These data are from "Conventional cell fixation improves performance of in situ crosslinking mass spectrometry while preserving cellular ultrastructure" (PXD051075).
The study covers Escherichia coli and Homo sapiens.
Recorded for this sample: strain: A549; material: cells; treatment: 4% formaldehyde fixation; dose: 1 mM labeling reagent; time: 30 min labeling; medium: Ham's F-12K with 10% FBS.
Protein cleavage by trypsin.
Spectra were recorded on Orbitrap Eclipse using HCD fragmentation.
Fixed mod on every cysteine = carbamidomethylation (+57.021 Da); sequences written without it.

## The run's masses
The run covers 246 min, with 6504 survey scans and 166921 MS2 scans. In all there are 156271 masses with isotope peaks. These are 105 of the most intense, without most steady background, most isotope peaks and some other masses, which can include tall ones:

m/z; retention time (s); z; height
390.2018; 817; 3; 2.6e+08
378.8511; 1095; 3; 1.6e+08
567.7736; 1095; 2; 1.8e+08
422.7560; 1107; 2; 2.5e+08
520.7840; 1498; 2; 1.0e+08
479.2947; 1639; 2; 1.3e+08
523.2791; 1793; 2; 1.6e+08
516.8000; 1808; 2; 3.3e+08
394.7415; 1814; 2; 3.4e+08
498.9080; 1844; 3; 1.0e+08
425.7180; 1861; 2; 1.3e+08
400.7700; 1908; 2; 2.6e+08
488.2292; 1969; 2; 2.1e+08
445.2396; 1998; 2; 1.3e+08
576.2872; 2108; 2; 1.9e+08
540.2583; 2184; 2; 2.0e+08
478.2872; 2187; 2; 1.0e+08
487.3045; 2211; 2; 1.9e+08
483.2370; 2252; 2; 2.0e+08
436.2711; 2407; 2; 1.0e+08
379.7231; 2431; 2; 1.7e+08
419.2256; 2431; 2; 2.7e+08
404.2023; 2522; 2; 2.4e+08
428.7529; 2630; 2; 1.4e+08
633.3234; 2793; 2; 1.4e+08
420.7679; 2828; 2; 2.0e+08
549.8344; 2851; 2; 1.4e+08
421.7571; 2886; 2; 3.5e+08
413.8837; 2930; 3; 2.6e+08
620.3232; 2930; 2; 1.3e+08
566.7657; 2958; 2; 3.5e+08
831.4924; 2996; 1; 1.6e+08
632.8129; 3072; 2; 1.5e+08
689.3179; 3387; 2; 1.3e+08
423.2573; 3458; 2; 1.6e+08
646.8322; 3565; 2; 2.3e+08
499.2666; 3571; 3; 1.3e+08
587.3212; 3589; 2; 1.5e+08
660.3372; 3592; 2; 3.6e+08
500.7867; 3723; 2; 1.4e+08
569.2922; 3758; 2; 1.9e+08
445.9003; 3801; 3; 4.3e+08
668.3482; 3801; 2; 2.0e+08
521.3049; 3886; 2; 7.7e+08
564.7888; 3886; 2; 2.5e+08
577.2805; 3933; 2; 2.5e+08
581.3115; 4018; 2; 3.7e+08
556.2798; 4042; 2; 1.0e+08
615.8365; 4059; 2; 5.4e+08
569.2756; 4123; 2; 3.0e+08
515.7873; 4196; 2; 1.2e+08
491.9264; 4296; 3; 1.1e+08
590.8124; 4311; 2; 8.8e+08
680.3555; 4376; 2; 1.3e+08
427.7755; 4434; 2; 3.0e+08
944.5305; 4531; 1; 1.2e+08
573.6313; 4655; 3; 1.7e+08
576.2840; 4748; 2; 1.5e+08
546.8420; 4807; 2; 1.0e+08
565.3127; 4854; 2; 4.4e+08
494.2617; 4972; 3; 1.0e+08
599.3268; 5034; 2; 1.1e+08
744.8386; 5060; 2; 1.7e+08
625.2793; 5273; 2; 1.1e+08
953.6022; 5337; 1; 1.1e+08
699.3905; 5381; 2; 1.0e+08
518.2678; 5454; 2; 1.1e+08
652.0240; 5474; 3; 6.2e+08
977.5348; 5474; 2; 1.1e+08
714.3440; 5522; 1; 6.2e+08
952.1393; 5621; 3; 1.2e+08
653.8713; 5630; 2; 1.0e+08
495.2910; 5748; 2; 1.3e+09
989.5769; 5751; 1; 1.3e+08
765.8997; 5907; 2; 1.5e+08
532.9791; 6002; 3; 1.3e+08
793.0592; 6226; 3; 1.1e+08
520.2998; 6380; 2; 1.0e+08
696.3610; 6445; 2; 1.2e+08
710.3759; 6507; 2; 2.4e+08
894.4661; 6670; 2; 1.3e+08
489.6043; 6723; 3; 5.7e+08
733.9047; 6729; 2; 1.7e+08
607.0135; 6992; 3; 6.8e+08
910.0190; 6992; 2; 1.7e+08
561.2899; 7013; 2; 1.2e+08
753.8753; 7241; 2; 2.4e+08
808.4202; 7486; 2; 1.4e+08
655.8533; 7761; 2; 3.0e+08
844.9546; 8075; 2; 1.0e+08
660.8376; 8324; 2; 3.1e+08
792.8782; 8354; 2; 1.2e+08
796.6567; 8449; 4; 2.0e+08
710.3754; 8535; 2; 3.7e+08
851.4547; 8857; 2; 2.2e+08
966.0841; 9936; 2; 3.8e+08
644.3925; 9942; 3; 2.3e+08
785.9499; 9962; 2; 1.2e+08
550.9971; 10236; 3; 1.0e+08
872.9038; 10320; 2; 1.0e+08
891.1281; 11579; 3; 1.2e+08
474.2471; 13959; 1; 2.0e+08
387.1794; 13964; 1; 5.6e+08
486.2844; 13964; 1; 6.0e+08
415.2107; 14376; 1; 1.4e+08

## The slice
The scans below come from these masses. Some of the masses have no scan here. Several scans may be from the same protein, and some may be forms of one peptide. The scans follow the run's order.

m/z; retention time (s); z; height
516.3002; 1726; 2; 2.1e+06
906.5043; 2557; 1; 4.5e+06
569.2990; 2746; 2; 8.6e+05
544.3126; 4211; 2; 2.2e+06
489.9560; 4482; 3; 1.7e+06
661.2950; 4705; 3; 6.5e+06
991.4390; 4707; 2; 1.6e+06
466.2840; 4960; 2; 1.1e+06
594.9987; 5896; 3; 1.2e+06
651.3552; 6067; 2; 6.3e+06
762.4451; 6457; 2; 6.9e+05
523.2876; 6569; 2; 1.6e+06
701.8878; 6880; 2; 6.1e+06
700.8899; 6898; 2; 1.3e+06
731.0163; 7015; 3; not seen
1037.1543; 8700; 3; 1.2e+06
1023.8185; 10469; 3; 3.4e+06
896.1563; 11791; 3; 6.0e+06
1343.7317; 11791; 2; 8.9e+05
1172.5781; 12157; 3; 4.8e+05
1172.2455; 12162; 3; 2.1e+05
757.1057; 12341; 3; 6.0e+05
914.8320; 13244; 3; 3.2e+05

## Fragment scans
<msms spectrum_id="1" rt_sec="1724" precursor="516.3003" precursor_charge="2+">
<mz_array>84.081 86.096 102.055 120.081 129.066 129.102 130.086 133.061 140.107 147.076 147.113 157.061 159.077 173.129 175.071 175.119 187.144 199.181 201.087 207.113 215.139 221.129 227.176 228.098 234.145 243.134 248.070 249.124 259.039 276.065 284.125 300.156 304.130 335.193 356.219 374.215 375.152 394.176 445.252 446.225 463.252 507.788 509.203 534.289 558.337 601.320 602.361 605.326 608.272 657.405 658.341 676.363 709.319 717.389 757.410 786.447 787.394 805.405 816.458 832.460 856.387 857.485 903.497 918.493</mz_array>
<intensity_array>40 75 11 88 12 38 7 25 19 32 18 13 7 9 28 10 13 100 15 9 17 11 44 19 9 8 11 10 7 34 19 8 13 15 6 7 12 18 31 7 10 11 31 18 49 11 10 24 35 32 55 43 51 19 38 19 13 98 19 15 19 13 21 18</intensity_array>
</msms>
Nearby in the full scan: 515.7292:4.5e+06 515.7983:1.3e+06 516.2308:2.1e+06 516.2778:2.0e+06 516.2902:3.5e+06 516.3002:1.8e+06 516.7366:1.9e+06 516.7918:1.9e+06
First choice: KADALK(prop)AMK
Confidence in the match: low
Alternatives: LTVDEAVRK isolated at M+1 (very low)
More than one sequence is compatible with the scan.
Source protein: THO complex subunit 4 (ALYREF, Q86V81), if the peptide is right
Peak assignments (first sequence): immonium K-NH3 (84.08), immonium L/I (86.10), y1-H2O (129.10), y1-NH3 (130.09), y1 (147.11), p-NH3 2+ (507.79), y7 (832.46), y8 (903.50)

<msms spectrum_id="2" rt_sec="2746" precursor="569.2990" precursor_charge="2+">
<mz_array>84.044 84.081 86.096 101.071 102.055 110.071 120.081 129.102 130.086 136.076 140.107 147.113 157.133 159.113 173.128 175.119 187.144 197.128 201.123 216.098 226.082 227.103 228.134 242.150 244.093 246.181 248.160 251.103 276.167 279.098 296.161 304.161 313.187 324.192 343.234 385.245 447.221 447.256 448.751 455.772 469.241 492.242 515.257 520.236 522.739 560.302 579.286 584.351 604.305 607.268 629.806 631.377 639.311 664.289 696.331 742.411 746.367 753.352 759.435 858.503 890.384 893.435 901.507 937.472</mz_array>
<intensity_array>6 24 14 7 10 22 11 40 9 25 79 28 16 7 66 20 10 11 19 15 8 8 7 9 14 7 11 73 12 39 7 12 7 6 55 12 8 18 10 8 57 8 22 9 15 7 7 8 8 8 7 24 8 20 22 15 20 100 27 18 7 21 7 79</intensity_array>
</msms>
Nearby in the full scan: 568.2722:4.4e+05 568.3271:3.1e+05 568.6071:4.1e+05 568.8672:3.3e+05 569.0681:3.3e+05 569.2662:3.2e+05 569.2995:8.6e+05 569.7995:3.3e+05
First choice: TVK(prop)GGFSETR
Confidence in the match: high
Alternatives: -
Source protein: Band 4.1-like protein 1 (EPB41L1, Q9H4G0)
Peak assignments: immonium E-H2O (84.04), immonium E (102.06), immonium F (120.08), a2 (173.13), y1 (175.12), b2 (201.12), y2 (276.17), b3 (385.25), y8 2+ (469.24), y4 (492.24), y5 (639.31), y6 (696.33), y7 (753.35), y8 (937.47)

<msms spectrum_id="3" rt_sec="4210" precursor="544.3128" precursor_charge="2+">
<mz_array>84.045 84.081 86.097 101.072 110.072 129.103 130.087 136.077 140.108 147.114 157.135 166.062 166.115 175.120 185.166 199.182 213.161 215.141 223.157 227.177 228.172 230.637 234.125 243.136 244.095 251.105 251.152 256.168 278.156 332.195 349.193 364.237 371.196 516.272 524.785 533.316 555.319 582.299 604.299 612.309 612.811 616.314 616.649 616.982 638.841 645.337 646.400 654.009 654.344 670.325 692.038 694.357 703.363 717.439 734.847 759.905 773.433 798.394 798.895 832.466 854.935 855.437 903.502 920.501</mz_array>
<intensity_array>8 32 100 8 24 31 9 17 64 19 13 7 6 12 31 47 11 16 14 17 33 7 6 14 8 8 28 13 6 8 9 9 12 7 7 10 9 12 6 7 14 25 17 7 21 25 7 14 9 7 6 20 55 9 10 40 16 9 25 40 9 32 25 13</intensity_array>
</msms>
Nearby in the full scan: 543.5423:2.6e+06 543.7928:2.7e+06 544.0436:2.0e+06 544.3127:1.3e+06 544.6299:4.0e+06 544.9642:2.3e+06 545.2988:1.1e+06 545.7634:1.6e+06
First choice: K(prop)ADALK(prop)AMK
Confidence in the match: high
Alternatives: -
Source protein: THO complex subunit 4 (ALYREF, Q86V81)
Peak assignments: immonium K-NH3 (84.08), immonium L/I (86.10), y1-H2O (129.10), y1-NH3 (130.09), y1 (147.11), a1 (157.14), a2 (228.17), b2 (256.17), y2 (278.16), y3 (349.19), b3 (371.20), y4 (533.32), b5 (555.32), y5 (646.40), y6 (717.44), y7 (832.47), y8 (903.50)

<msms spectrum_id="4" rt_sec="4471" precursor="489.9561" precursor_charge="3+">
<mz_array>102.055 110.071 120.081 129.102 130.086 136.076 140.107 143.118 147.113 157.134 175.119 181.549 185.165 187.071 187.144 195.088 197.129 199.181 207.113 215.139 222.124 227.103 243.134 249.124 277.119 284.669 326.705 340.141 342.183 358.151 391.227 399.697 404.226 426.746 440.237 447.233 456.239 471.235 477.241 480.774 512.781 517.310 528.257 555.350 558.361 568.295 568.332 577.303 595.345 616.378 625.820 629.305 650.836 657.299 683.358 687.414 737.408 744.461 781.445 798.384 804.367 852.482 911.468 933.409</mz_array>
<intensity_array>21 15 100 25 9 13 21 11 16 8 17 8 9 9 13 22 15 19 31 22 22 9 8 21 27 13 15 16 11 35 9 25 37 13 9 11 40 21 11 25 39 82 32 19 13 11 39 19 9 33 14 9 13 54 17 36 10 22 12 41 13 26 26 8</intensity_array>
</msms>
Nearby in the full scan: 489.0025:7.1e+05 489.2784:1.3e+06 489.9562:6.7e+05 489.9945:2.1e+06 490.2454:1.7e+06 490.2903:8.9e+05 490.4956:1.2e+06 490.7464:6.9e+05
First choice: KK(prop)IEPEAVLQTR
Confidence in the match: low
Alternatives: K(prop)KIEPEAVLQTR (very low)
The doubt is over which residue is modified.
Source protein: Band 4.1-like protein 1 (EPB41L1, Q9H4G0)
Peak assignments (first sequence): immonium E (102.06), y1 (175.12), b5 2+ (326.71), b6 2+ (391.23), y3 (404.23), b7 2+ (426.75), y4 (517.31), b4 (555.35), y5 (616.38), y6 (687.41), b6 (781.45), b7 (852.48)

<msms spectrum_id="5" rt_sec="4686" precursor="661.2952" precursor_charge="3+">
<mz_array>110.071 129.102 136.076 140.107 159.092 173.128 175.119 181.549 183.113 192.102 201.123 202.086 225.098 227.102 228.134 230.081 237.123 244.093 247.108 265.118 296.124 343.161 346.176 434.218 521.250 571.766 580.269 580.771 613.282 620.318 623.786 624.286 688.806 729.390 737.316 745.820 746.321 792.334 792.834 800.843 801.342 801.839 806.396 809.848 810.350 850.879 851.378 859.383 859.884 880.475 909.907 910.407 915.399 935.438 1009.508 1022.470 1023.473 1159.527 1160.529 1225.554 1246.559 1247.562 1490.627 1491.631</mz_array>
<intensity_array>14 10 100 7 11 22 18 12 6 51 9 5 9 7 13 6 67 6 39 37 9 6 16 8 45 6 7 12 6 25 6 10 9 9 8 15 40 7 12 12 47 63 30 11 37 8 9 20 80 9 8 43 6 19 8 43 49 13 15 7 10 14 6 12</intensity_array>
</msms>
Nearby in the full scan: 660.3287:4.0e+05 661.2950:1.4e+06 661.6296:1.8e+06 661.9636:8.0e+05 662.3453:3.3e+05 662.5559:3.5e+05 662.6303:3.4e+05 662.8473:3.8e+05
First choice: YTVQDESHSEWVSCVR
Confidence in the match: very high
Alternatives: -
Source protein: Small ribosomal subunit protein RACK1 (RACK1, P63244)
Peak assignments: immonium H (110.07), immonium Y (136.08), immonium W (159.09), int(TV-CO) (173.13), y1 (175.12), int(TV-H2O) (183.11), int(TV) (201.12), int(SH) (225.10), int(VQ) (228.13), a2 (237.12), int(QD) (244.09), b2-H2O (247.11), b2 (265.12), int(VQD) (343.16), b3-H2O (346.18), y3 (434.22), y4 (521.25), y9 2+ (580.27), y5 (620.32), y10 2+ (623.79), y12 2+ (745.82), y13-H2O 2+ (800.84), y13-NH3 2+ (801.34), y13-NH3 2+ M+1 (801.84), y6 (806.40), y13 2+ (809.85), y14 2+ (859.38), y15 2+ (909.91), y7 (935.44), y8 (1022.47), y8 M+1 (1023.47), y9 (1159.53), y9 M+1 (1160.53), y10 (1246.56), y10 M+1 (1247.56), y12 (1490.63)

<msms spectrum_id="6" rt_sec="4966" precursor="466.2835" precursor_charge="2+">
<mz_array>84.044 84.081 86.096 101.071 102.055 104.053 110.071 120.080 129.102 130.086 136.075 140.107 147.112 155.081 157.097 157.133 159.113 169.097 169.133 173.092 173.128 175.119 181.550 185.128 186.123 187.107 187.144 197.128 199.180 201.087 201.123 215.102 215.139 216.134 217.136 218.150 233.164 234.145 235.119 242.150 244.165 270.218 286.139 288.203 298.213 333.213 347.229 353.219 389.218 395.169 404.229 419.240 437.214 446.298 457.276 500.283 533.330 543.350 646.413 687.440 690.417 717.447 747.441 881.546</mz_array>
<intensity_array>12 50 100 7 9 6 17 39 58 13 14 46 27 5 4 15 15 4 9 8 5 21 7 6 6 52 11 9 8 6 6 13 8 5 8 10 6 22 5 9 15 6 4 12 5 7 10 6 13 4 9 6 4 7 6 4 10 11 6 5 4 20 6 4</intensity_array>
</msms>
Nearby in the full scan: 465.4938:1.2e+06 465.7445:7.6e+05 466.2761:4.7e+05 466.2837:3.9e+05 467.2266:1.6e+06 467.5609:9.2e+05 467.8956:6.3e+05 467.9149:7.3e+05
First choice: K(prop)GFPVLSK
Confidence in the match: moderate
Alternatives: (prop)-KGFPVLSK (very low)
The doubt is over which residue is modified.
Source protein: Protein arginine N-methyltransferase 5 (PRMT5, O14744)
Peak assignments (first sequence): immonium K-NH3 (84.08), immonium L/I (86.10), immonium F (120.08), y1-H2O (129.10), y1-NH3 (130.09), y1 (147.11), a1 (157.13), y4-NH3 2+ (215.14), y2-H2O (216.13), y2 (234.15), b2 (242.15), y3 (347.23), b3 (389.22), y4 (446.30), p-H2O 2+ (457.28), y5 (543.35), y6 (690.42), y7 (747.44)

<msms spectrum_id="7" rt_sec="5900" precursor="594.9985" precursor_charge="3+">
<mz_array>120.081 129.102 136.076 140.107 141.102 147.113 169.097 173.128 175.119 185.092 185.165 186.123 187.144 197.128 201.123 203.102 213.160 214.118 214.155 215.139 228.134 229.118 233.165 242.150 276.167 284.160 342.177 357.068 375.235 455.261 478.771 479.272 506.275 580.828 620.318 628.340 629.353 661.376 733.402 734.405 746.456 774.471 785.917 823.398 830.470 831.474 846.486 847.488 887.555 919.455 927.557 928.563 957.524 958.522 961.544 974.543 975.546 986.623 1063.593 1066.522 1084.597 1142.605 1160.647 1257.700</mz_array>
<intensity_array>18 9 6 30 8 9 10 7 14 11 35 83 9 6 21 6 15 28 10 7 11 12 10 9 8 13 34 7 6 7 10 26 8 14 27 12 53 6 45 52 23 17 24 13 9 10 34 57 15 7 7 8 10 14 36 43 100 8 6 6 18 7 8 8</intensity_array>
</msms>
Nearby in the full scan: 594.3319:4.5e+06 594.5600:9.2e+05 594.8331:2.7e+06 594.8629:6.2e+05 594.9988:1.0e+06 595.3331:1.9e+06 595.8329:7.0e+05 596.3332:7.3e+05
First choice: LVSPEPPPKGFLVMGSK
Confidence in the match: high
Alternatives: -
Source protein: Band 4.1-like protein 1 (EPB41L1, Q9H4G0)
Peak assignments: immonium F (120.08), y1-H2O (129.10), y1 (147.11), a2 (185.17), b2 (213.16), y11 2+ (580.83), y12 2+ (629.35), y14-H2O 2+ (733.40), y15 2+ (785.92), y10 (1063.59), y11 (1160.65), y12 (1257.70)
Further peaks fit a co-eluting peptide: NVQILNMVTR (2+, m/z 594.33): y1 (175.12), b2 (214.12), y2 (276.17), b3 (342.18), y3 (375.24), b4 (455.26), y4 (506.28), y5 (620.32), y7 (846.49), y8 (974.54)

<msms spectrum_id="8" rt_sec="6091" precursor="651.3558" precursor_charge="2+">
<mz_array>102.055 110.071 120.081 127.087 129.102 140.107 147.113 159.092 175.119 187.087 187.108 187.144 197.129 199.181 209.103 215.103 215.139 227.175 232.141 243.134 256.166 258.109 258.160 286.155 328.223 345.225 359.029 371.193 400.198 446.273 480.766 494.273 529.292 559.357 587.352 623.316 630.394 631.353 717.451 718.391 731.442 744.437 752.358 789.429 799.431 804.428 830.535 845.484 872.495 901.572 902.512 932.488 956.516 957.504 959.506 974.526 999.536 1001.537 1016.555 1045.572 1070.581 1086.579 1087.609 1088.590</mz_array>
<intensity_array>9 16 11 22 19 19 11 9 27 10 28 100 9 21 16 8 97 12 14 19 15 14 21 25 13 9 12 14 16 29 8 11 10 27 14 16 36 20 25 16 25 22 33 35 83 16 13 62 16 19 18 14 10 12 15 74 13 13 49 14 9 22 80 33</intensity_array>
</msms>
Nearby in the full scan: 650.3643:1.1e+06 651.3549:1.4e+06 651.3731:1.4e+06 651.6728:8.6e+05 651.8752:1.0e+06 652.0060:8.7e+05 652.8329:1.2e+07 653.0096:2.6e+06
First choice: VWNLANCK(prop)LK
Confidence in the match: low
Alternatives: -
Source protein: Small ribosomal subunit protein RACK1 (RACK1, P63244), if the peptide is right
Peak assignments: y1-H2O (129.10), y1 (147.11), immonium W (159.09), a2 (258.16), b2 (286.16), b3 (400.20), y5 (718.39), y6 (789.43), y7 (902.51), y8-NH3 (999.54), y8 (1016.56)

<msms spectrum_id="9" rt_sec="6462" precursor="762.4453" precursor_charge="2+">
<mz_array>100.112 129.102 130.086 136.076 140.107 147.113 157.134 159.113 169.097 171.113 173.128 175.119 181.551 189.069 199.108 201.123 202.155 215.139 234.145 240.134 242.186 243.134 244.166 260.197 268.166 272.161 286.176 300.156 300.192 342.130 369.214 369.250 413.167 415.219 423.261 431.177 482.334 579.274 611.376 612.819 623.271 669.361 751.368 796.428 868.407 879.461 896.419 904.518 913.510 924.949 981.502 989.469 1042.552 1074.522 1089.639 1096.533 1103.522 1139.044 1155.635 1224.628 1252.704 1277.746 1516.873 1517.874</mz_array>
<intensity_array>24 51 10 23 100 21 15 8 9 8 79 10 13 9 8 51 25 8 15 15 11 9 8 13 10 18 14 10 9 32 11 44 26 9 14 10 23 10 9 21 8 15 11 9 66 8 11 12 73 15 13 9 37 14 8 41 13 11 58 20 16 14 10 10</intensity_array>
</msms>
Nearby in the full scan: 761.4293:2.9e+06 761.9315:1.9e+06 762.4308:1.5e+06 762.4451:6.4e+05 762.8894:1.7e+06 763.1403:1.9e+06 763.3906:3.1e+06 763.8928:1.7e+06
First choice: K(prop)K(prop)IEPEAVLQTR
Confidence in the match: very low
Alternatives: -
Source protein: Band 4.1-like protein 1 (EPB41L1, Q9H4G0), if the peptide is right
Peak assignments: a1 (157.13), y1 (175.12), int(EAV) (300.16), b2 (369.25), b3 (482.33), b4 (611.38), y8 (913.51), y9 (1042.55), y10 (1155.64)

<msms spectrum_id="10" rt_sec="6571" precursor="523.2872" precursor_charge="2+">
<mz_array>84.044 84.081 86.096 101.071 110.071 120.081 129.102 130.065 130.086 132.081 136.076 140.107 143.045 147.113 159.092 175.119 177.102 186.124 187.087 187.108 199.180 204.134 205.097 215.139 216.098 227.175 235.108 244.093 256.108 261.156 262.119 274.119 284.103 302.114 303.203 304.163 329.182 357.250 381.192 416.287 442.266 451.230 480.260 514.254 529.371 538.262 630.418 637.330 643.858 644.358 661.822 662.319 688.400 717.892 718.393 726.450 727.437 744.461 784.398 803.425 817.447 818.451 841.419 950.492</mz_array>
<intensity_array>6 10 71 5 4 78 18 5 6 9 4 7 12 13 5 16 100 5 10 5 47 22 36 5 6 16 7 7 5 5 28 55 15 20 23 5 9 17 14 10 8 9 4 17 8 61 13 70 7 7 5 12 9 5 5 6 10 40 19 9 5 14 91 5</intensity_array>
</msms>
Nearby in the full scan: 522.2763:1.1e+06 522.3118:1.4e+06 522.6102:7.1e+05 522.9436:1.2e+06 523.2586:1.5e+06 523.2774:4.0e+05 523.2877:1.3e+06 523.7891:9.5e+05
First choice: DWNTLIVGK
Confidence in the match: very high
Alternatives: -
Source protein: Protein arginine N-methyltransferase 5 (PRMT5, O14744)
Peak assignments: immonium K-NH3 (84.08), immonium L/I (86.10), y1-H2O (129.10), y1-NH3 (130.09), y1 (147.11), immonium W (159.09), y2-H2O (186.12), y2-NH3 (187.11), y2 (204.13), a2 (274.12), b2-H2O (284.10), b2 (302.11), y3 (303.20), int(NTL) (329.18), y4 (416.29), int(NTLI) (442.27), y5 (529.37), y6 (630.42), y7-H2O (726.45), y7-NH3 (727.44), y7 (744.46)
Further peaks fit a co-eluting peptide: GFGFVSFER (2+, m/z 523.26): y1 (175.12), b2 (205.10), b3 (262.12), y2 (304.16), y3 (451.23), y4 (538.26), y5 (637.33), y6 (784.40), y7 (841.42)

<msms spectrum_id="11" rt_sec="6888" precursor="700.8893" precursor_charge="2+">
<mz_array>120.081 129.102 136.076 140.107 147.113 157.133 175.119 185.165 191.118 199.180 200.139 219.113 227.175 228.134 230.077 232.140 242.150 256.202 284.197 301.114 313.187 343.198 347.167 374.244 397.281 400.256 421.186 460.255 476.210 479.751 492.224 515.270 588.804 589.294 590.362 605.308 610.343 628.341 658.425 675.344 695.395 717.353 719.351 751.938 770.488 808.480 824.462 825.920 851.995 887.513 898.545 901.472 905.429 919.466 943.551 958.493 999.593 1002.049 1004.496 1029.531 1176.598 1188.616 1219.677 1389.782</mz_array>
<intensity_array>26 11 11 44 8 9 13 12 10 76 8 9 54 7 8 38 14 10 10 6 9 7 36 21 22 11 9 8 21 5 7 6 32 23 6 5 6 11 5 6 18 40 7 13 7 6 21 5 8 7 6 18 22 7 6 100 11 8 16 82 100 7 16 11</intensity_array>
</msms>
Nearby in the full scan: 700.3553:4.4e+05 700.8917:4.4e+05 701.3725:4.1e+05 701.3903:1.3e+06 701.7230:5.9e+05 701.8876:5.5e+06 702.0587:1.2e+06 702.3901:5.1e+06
First choice: LVK(prop)VWNLANCK
Confidence in the match: low
Alternatives: -
Source protein: Small ribosomal subunit protein RACK1 (RACK1, P63244), if the peptide is right
Peak assignments: y1-H2O (129.10), y1 (147.11), a2 (185.17), b3 (397.28), y3 (421.19), y4 (492.22), y5 (605.31), y6 (719.35), y7 (905.43), y8 (1004.50), y9 (1188.62)

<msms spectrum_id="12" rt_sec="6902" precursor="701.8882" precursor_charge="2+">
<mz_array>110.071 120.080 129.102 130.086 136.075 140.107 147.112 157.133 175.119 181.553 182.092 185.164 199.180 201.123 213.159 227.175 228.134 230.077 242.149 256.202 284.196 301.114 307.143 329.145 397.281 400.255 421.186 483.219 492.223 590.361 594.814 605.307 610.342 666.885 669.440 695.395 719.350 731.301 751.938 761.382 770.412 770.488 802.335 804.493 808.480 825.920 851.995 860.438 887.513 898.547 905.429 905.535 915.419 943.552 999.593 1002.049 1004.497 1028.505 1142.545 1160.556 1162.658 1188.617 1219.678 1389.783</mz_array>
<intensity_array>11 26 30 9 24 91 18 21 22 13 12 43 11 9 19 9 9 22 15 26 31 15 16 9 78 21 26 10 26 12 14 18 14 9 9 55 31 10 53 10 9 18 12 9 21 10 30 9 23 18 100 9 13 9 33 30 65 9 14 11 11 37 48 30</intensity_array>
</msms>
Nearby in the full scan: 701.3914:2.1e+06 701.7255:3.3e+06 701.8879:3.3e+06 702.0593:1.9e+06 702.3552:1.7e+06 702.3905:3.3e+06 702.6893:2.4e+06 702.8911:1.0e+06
First choice: LVK(prop)VWNLANCK isolated at M+2
Confidence in the match: high
Alternatives: -
Source protein: Small ribosomal subunit protein RACK1 (RACK1, P63244)
Peak assignments: y1-H2O (129.10), y1-NH3 (130.09), y1 (147.11), a2 (185.16), b2 (213.16), y2 (307.14), b3 (397.28), y3 (421.19), y4 (492.22), y9 2+ (594.81), y5 (605.31), y6 (719.35), y7 (905.43), y8 (1004.50), y9 (1188.62)

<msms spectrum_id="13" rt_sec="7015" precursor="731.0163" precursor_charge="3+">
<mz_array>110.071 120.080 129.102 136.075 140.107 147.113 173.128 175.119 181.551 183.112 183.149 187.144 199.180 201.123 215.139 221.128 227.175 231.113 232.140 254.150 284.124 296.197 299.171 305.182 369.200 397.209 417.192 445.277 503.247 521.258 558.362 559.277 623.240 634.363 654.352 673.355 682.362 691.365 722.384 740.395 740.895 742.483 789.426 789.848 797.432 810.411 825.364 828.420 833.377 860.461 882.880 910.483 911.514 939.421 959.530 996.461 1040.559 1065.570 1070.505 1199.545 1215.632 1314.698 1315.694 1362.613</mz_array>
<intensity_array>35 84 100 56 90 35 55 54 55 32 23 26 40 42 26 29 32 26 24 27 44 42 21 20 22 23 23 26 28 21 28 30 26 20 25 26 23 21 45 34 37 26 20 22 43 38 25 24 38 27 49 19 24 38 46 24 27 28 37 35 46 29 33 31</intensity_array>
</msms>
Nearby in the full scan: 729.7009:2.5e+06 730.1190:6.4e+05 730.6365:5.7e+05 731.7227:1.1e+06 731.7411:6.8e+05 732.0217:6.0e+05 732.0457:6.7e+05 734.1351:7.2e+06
First choice: VTLLDASEYECEVEK(prop)HGR
Confidence in the match: high
Alternatives: -
Source protein: Band 4.1-like protein 1 (EPB41L1, Q9H4G0)
Peak assignments: immonium H (110.07), immonium Y (136.08), a2 (173.13), y1 (175.12), b2-H2O (183.11), b2 (201.12), y2 (232.14), b3-H2O (296.20), y3 (369.20), y5 (682.36), y12 2+ (789.85), y13 2+ (825.36), y14 2+ (882.88), y7 (910.48), y15 2+ (939.42), y8 (1070.51), y9 (1199.55), y10 (1362.61)

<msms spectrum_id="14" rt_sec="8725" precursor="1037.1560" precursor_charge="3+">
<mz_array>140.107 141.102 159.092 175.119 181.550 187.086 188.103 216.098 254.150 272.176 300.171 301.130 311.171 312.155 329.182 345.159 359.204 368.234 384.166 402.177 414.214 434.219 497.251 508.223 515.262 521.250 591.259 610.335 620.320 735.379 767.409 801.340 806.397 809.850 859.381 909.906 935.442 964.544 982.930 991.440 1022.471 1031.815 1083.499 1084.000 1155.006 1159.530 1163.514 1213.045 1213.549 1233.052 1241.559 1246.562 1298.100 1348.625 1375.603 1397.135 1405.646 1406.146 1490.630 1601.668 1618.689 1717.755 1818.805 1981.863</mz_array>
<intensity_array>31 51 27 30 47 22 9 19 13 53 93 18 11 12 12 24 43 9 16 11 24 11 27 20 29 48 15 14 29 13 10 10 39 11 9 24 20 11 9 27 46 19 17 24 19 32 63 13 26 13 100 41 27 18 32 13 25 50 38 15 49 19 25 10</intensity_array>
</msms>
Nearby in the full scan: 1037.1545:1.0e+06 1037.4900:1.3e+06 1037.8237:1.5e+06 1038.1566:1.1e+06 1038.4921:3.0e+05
Relative to scan 5, this peptide measures about 1127.58 Da heavier. Recurring here: scan 5's y7, y8, y9, y10, y12, y13 2+, y14 2+ and y15 2+.
First choice: LWNTLGVCK(prop)YTVQDESHSEWVSCVR
Confidence in the match: high
Alternatives: -
Source protein: Small ribosomal subunit protein RACK1 (RACK1, P63244)
Peak assignments: immonium W (159.09), y1 (175.12), int(NT-CO) (188.10), int(NT) (216.10), a2 (272.18), b2 (300.17), int(WN) (301.13), int(NTL-H2O) (311.17), int(NTL) (329.18), int(CK(prop)) (345.16), int(WNT-H2O) (384.17), int(WNT) (402.18), b3 (414.21), y3 (434.22), b4-H2O (497.25), int(CK(prop)Y) (508.22), b4 (515.26), y4 (521.25), b5-H2O (610.34), y5 (620.32), b7-NH3 (767.41), y13-NH3 2+ (801.34), y6 (806.40), y13 2+ (809.85), y14 2+ (859.38), y15 2+ (909.91), y7 (935.44), y16-NH3 2+ (982.93), y16 2+ (991.44), y8 (1022.47), y17 2+ (1083.50), y17 2+ M+1 (1084.00), y18-NH3 2+ (1155.01), y9 (1159.53), y18 2+ (1163.51), y19 2+ (1213.05), y19 2+ M+1 (1213.55), y20-NH3 2+ (1233.05), y20 2+ (1241.56), y10 (1246.56), y21 2+ (1298.10), y22 2+ (1348.63), y11 (1375.60), y23-NH3 2+ (1397.14), y23 2+ (1405.65), y23 2+ M+1 (1406.15), y12 (1490.63), y13-NH3 (1601.67), y13 (1618.69), y14 (1717.76), y15 (1818.81), y16 (1981.86)

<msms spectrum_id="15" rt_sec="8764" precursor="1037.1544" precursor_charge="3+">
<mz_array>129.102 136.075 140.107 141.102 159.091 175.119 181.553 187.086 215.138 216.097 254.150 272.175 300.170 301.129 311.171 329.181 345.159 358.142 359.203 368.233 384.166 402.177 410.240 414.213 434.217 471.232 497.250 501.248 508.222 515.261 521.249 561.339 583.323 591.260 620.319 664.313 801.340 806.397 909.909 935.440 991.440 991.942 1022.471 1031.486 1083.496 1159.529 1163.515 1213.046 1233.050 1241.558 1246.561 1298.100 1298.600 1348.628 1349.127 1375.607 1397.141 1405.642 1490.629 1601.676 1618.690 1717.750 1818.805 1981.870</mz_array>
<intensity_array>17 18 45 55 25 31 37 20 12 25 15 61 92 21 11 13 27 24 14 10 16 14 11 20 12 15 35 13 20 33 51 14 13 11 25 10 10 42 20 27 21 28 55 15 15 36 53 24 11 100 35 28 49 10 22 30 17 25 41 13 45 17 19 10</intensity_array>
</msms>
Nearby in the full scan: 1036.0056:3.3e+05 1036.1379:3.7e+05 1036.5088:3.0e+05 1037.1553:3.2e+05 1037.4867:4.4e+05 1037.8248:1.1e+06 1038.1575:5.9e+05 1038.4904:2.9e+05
Same precursor as scan 14. Recurring here: scan 14's y16 2+, y17 2+, y18 2+, y19 2+, y20 2+, y21 2+, y22 2+ and y23 2+.
First choice: LWNTLGVCK(prop)YTVQDESHSEWVSCVR
Confidence in the match: high
Alternatives: -
Source protein: Small ribosomal subunit protein RACK1 (RACK1, P63244)
Peak assignments: immonium Y (136.08), immonium W (159.09), y1 (175.12), int(TL) (215.14), int(NT) (216.10), a2 (272.18), b2 (300.17), int(WN) (301.13), int(NTL-H2O) (311.17), int(NTL) (329.18), int(CK(prop)) (345.16), int(WNT-H2O) (384.17), int(WNT) (402.18), b3 (414.21), y3 (434.22), b4-H2O (497.25), int(GVCK(prop)) (501.25), int(CK(prop)Y) (508.22), b4 (515.26), y4 (521.25), y5 (620.32), y13-NH3 2+ (801.34), y6 (806.40), y15 2+ (909.91), y7 (935.44), y16 2+ (991.44), y16 2+ M+1 (991.94), y8 (1022.47), p-NH3 3+ (1031.49), y17 2+ (1083.50), y9 (1159.53), y18 2+ (1163.52), y19 2+ (1213.05), y20-NH3 2+ (1233.05), y20 2+ (1241.56), y10 (1246.56), y21 2+ (1298.10), y21 2+ M+1 (1298.60), y22 2+ (1348.63), y22 2+ M+1 (1349.13), y11 (1375.61), y23-NH3 2+ (1397.14), y23 2+ (1405.64), y12 (1490.63), y13-NH3 (1601.68), y13 (1618.69), y14 (1717.75), y15 (1818.81), y16 (1981.87)

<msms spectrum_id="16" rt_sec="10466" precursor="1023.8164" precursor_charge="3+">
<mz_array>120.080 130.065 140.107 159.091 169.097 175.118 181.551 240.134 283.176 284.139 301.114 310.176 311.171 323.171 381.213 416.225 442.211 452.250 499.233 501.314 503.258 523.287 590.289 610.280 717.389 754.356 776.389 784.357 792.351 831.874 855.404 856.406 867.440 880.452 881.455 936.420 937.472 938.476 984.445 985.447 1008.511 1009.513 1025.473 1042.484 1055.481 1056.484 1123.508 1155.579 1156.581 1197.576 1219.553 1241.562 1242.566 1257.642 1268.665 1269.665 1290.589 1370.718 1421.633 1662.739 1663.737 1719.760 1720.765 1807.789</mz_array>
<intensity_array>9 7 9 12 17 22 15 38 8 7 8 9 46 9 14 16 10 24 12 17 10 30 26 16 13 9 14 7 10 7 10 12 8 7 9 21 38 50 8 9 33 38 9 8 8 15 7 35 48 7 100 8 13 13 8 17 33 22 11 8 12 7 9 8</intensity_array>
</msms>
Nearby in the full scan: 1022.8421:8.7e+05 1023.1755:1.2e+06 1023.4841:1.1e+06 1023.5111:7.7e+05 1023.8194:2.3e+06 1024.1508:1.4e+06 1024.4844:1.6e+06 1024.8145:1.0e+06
First choice: AEPPQCTSLAWSADGQTLFAGYTDNLVR isolated at M+1
Confidence in the match: moderate
Alternatives: AEPPQCTSLAWSADGQ(deam)TLFAGYTDNLVR (very low)
Source protein: Small ribosomal subunit protein RACK1 (RACK1, P63244)
Peak assignments (first sequence): immonium F (120.08), immonium W (159.09), y1 (175.12), y4 (501.31), y6 (717.39), y7 (880.45), y7 M+1 (881.46), y8 (937.47), y8 M+1 (938.48), b9 (984.45), b9 M+1 (985.45), y9 (1008.51), y9 M+1 (1009.51), b10 (1055.48), b10 M+1 (1056.48), y10 (1155.58), y10 M+1 (1156.58), b11 (1241.56), b11 M+1 (1242.57), y11 (1268.67), y11 M+1 (1269.67)

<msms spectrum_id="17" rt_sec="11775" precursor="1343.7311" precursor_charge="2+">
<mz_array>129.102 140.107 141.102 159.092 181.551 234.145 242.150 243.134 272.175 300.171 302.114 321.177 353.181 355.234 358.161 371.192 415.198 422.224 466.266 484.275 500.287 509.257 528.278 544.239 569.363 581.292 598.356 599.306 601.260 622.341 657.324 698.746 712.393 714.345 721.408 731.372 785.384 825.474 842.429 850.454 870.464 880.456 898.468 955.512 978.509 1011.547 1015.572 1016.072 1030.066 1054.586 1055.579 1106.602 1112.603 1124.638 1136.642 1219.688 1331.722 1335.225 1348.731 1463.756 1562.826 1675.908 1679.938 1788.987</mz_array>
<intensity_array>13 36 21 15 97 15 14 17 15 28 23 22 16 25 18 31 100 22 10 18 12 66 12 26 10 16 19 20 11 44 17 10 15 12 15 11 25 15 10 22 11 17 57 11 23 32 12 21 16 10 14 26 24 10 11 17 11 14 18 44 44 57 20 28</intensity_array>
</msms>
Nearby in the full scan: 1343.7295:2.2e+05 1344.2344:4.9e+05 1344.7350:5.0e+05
First choice: IWDLEGK(prop)IIVDELKQEVISTSSK
Confidence in the match: high
Alternatives: -
Source protein: Small ribosomal subunit protein RACK1 (RACK1, P63244)
Peak assignments: y1-H2O (129.10), immonium W (159.09), y2 (234.15), int(GK(prop)) (242.15), int(LE) (243.13), a2 (272.18), b2 (300.17), int(WD) (302.11), y3 (321.18), int(EGK(prop)-H2O) (353.18), int(GK(prop)I) (355.23), int(DLE) (358.16), int(EGK(prop)) (371.19), b3 (415.20), y4 (422.22), int(LEGK(prop)) (484.28), a4 (500.29), y5 (509.26), b4 (528.28), int(WDLE) (544.24), y6 (622.34), b5 (657.32), b6 (714.35), y7 (721.41), y8 (850.45), b7-H2O (880.46), b7 (898.47), y9 (978.51), b8 (1011.55), y18 2+ (1015.57), y18 2+ M+1 (1016.07), y10 (1106.60), b9 (1124.64), y20 2+ (1136.64), y11 (1219.69), p-NH3 2+ (1335.23), y12 (1348.73), y13 (1463.76), y14 (1562.83), y15 (1675.91), y16 (1788.99)

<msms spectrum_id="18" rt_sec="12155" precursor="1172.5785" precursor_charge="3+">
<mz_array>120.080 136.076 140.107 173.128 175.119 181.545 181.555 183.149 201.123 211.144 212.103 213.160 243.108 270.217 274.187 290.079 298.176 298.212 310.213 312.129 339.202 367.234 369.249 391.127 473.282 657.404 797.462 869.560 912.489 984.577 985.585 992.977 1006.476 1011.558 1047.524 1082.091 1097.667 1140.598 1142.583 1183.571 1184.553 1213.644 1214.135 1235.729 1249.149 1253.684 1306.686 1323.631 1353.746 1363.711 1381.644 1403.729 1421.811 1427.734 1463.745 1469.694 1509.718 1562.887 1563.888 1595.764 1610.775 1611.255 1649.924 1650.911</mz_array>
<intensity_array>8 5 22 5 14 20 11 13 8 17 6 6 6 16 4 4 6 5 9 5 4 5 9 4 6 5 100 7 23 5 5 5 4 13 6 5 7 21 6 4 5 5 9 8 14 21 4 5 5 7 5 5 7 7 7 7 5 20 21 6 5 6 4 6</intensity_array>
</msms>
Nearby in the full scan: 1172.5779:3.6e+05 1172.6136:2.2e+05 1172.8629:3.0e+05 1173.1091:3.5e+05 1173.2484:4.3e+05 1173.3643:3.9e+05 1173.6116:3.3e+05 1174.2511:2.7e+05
First choice: LSTCEAEDIATYEQN(deam)LQQWHLDLVQLIQR
Confidence in the match: low
Alternatives: LSTCEAEDIATYEQNLQQ(deam)WHLDLVQLIQR (very low); LSTCEAEDIATYEQNLQ(deam)QWHLDLVQLIQR (very low); LSTCEAEDIATYEQ(deam)NLQQWHLDLVQLIQR (very low)
The doubt is over which residue is modified.
Source protein: Small ribosomal subunit protein mS27 (MRPS27, Q92552), if the peptide is right
Peak assignments (first sequence): immonium Y (136.08), a2 (173.13), y1 (175.12), b2 (201.12), y5 (657.40), y7 (869.56), y8 (984.58), y8 M+1 (985.59), y9 (1097.67), y19 2+ (1213.64), y19 2+ M+1 (1214.14), y20 2+ (1249.15), y23 2+ (1427.73)

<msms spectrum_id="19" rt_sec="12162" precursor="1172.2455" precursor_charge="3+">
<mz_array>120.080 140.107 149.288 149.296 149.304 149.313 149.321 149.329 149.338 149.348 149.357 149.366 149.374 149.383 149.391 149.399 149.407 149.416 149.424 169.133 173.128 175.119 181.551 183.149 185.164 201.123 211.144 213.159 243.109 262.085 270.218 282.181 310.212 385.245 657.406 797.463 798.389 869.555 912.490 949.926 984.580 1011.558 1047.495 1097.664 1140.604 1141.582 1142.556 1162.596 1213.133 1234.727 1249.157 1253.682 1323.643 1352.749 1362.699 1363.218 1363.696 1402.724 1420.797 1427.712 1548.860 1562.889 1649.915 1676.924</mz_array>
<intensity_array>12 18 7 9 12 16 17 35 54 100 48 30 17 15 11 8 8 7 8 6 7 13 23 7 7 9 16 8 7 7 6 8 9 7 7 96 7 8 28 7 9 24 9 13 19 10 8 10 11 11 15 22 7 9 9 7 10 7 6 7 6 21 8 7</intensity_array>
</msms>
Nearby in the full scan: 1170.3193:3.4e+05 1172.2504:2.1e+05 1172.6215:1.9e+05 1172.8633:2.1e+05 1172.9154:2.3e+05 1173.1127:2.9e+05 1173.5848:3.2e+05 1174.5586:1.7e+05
First choice: LSTCEAEDIATYEQNLQQWHLDLVQLIQR
Confidence in the match: high
Alternatives: -
Source protein: Small ribosomal subunit protein mS27 (MRPS27, Q92552)
Peak assignments: a2 (173.13), y1 (175.12), b2 (201.12), y5 (657.41), y7 (869.56), y8 (984.58), y9 (1097.66), y19 2+ (1213.13), y10 (1234.73), y22 2+ (1362.70), y11 (1420.80), y12 (1548.86), y13 (1676.92)

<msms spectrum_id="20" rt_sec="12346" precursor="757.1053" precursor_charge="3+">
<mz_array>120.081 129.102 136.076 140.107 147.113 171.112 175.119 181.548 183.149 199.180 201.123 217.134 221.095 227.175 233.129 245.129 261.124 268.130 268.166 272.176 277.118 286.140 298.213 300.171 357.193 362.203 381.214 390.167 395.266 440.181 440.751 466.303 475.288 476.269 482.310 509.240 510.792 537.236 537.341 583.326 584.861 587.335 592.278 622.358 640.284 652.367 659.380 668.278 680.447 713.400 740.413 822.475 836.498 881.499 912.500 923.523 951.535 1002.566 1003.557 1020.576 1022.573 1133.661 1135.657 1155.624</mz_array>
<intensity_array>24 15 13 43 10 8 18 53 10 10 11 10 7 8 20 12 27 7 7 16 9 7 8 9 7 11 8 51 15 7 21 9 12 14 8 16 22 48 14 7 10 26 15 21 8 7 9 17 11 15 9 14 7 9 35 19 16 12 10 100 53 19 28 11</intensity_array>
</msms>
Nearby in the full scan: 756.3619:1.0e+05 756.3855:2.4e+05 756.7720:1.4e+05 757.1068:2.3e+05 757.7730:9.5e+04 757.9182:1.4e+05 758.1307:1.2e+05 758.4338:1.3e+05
First choice: WLGEPIK(prop)AAILPTSIFLTNK isolated at M+1
Confidence in the match: high
Alternatives: -
Source protein: Protein arginine N-methyltransferase 5 (PRMT5, O14744)
Peak assignments: immonium F (120.08), y1-H2O (129.10), y1 (147.11), int(LG) (171.11), int(IL-CO) (199.18), int(SI) (201.12), int(IL) (227.18), int(PTS-H2O) (268.13), a2 (272.18), int(PTS) (286.14), int(IK(prop)) (298.21), b2 (300.17), b3 (357.19), y3 (362.20), int(PIK(prop)) (395.27), b7 2+ (440.75), int(PIK(prop)A) (466.30), y4 (475.29), b8 2+ (476.27), y9 2+ (510.79), int(PIK(prop)AA) (537.34), y5 (622.36), int(PTSIFL) (659.38), y7 (822.48), y8 (923.52), b8 (951.54), y9-H2O (1002.57), y9-NH3 (1003.56), y9 (1020.58), b9 (1022.57), y10 (1133.66), b10 (1135.66)

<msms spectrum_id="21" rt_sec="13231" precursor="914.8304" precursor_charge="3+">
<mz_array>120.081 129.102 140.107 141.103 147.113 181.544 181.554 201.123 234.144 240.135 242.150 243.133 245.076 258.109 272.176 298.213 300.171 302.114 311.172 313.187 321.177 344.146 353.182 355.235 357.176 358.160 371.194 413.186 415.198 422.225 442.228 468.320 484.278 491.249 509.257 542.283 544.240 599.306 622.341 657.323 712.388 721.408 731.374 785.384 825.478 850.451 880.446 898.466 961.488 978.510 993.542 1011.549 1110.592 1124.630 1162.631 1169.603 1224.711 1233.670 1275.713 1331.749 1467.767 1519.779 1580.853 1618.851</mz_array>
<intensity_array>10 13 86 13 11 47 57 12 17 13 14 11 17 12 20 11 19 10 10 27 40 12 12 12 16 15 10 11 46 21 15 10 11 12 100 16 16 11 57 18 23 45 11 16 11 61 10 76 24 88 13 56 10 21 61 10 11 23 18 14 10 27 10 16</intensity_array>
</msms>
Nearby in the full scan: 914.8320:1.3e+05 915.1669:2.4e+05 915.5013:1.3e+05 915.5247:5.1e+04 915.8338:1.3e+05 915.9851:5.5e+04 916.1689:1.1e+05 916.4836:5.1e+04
Compared with scan 17, the neutral mass is about 56.02 Da heavier. Shared peaks include that scan's y2, y3, y4, y5, y6, y7, y8 and y9. Shifted by that mass: scan 17's y10 to 1162.63, y11 to 1275.71, y13 to 1519.78, y14 to 1618.85.
First choice: IWDLEGK(prop)IIVDELK(prop)QEVISTSSK
Confidence in the match: high
Alternatives: -
Source protein: Small ribosomal subunit protein RACK1 (RACK1, P63244)
Peak assignments: y1-H2O (129.10), y1 (147.11), int(IS) (201.12), y2 (234.14), int(GK(prop)) (242.15), int(LE) (243.13), int(DE) (245.08), int(QE) (258.11), a2 (272.18), int(K(prop)I) (298.21), b2 (300.17), int(WD) (302.11), int(K(prop)Q) (313.19), y3 (321.18), int(VDE) (344.15), int(EGK(prop)-H2O) (353.18), int(GK(prop)I) (355.24), int(QEV) (357.18), int(DLE) (358.16), int(EGK(prop)) (371.19), b3 (415.20), y4 (422.23), int(K(prop)QE) (442.23), int(GK(prop)II) (468.32), int(LEGK(prop)) (484.28), y5-H2O (491.25), y5 (509.26), int(DELK(prop)) (542.28), int(WDLE) (544.24), y6 (622.34), b5 (657.32), y7 (721.41), y8 (850.45), b7 (898.47), y9-NH3 (961.49), y9 (978.51), b8-H2O (993.54), b8 (1011.55), b9 (1124.63), y10 (1162.63), y11 (1275.71), b12 (1467.77), y13 (1519.78), b13 (1580.85), y14 (1618.85)

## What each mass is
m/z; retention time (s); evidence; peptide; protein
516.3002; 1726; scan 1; KADALK(prop)AMK (only a guess); ALYREF, if the peptide is right
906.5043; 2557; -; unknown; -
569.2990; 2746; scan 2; TVK(prop)GGFSETR; EPB41L1
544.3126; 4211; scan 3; K(prop)ADALK(prop)AMK; ALYREF
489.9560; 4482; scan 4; KK(prop)IEPEAVLQTR (site uncertain); EPB41L1
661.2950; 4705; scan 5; YTVQDESHSEWVSCVR; RACK1
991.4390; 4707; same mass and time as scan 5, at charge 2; YTVQDESHSEWVSCVR; RACK1
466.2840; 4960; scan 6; K(prop)GFPVLSK (site uncertain); PRMT5
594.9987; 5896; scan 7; LVSPEPPPKGFLVMGSK; EPB41L1
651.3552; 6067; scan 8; VWNLANCK(prop)LK (only a guess); RACK1, if the peptide is right
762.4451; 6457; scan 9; K(prop)K(prop)IEPEAVLQTR (only a guess); EPB41L1, if the peptide is right
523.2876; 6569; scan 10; DWNTLIVGK; PRMT5
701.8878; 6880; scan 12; LVK(prop)VWNLANCK isolated at M+2; RACK1
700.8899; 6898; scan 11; LVK(prop)VWNLANCK (only a guess); RACK1, if the peptide is right
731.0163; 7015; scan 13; VTLLDASEYECEVEK(prop)HGR; EPB41L1
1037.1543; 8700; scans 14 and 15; LWNTLGVCK(prop)YTVQDESHSEWVSCVR; RACK1
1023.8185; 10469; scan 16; AEPPQCTSLAWSADGQTLFAGYTDNLVR isolated at M+1 (modification uncertain); RACK1
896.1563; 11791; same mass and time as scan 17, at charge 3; IWDLEGK(prop)IIVDELKQEVISTSSK; RACK1
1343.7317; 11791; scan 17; IWDLEGK(prop)IIVDELKQEVISTSSK; RACK1
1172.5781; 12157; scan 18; LSTCEAEDIATYEQN(deam)LQQWHLDLVQLIQR (uncertain); MRPS27, if the peptide is right
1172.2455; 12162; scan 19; LSTCEAEDIATYEQNLQQWHLDLVQLIQR; MRPS27
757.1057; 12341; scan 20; WLGEPIK(prop)AAILPTSIFLTNK isolated at M+1; PRMT5
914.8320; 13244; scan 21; IWDLEGK(prop)IIVDELK(prop)QEVISTSSK; RACK1

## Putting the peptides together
- Scans 2, 4, 7 and 13: 4 peptides of Band 4.1-like protein 1 (EPB41L1, Q9H4G0). These scans cover residues 101-118, 376-392, 709-720 and 814-823 of its 881 residues. Scan 9 may belong here too.
- Scans 5, 12, 14, 15, 16, 17 and 21: 5 peptides of Small ribosomal subunit protein RACK1 (RACK1, P63244). These scans cover residues 131-155, 173-183 and 258-308 of its 317 residues. Scans 8 and 11 may belong here too.
- Scans 6, 10 and 20: 3 peptides of Protein arginine N-methyltransferase 5 (PRMT5, O14744). These scans cover residues 77-85 and 221-248 of its 637 residues.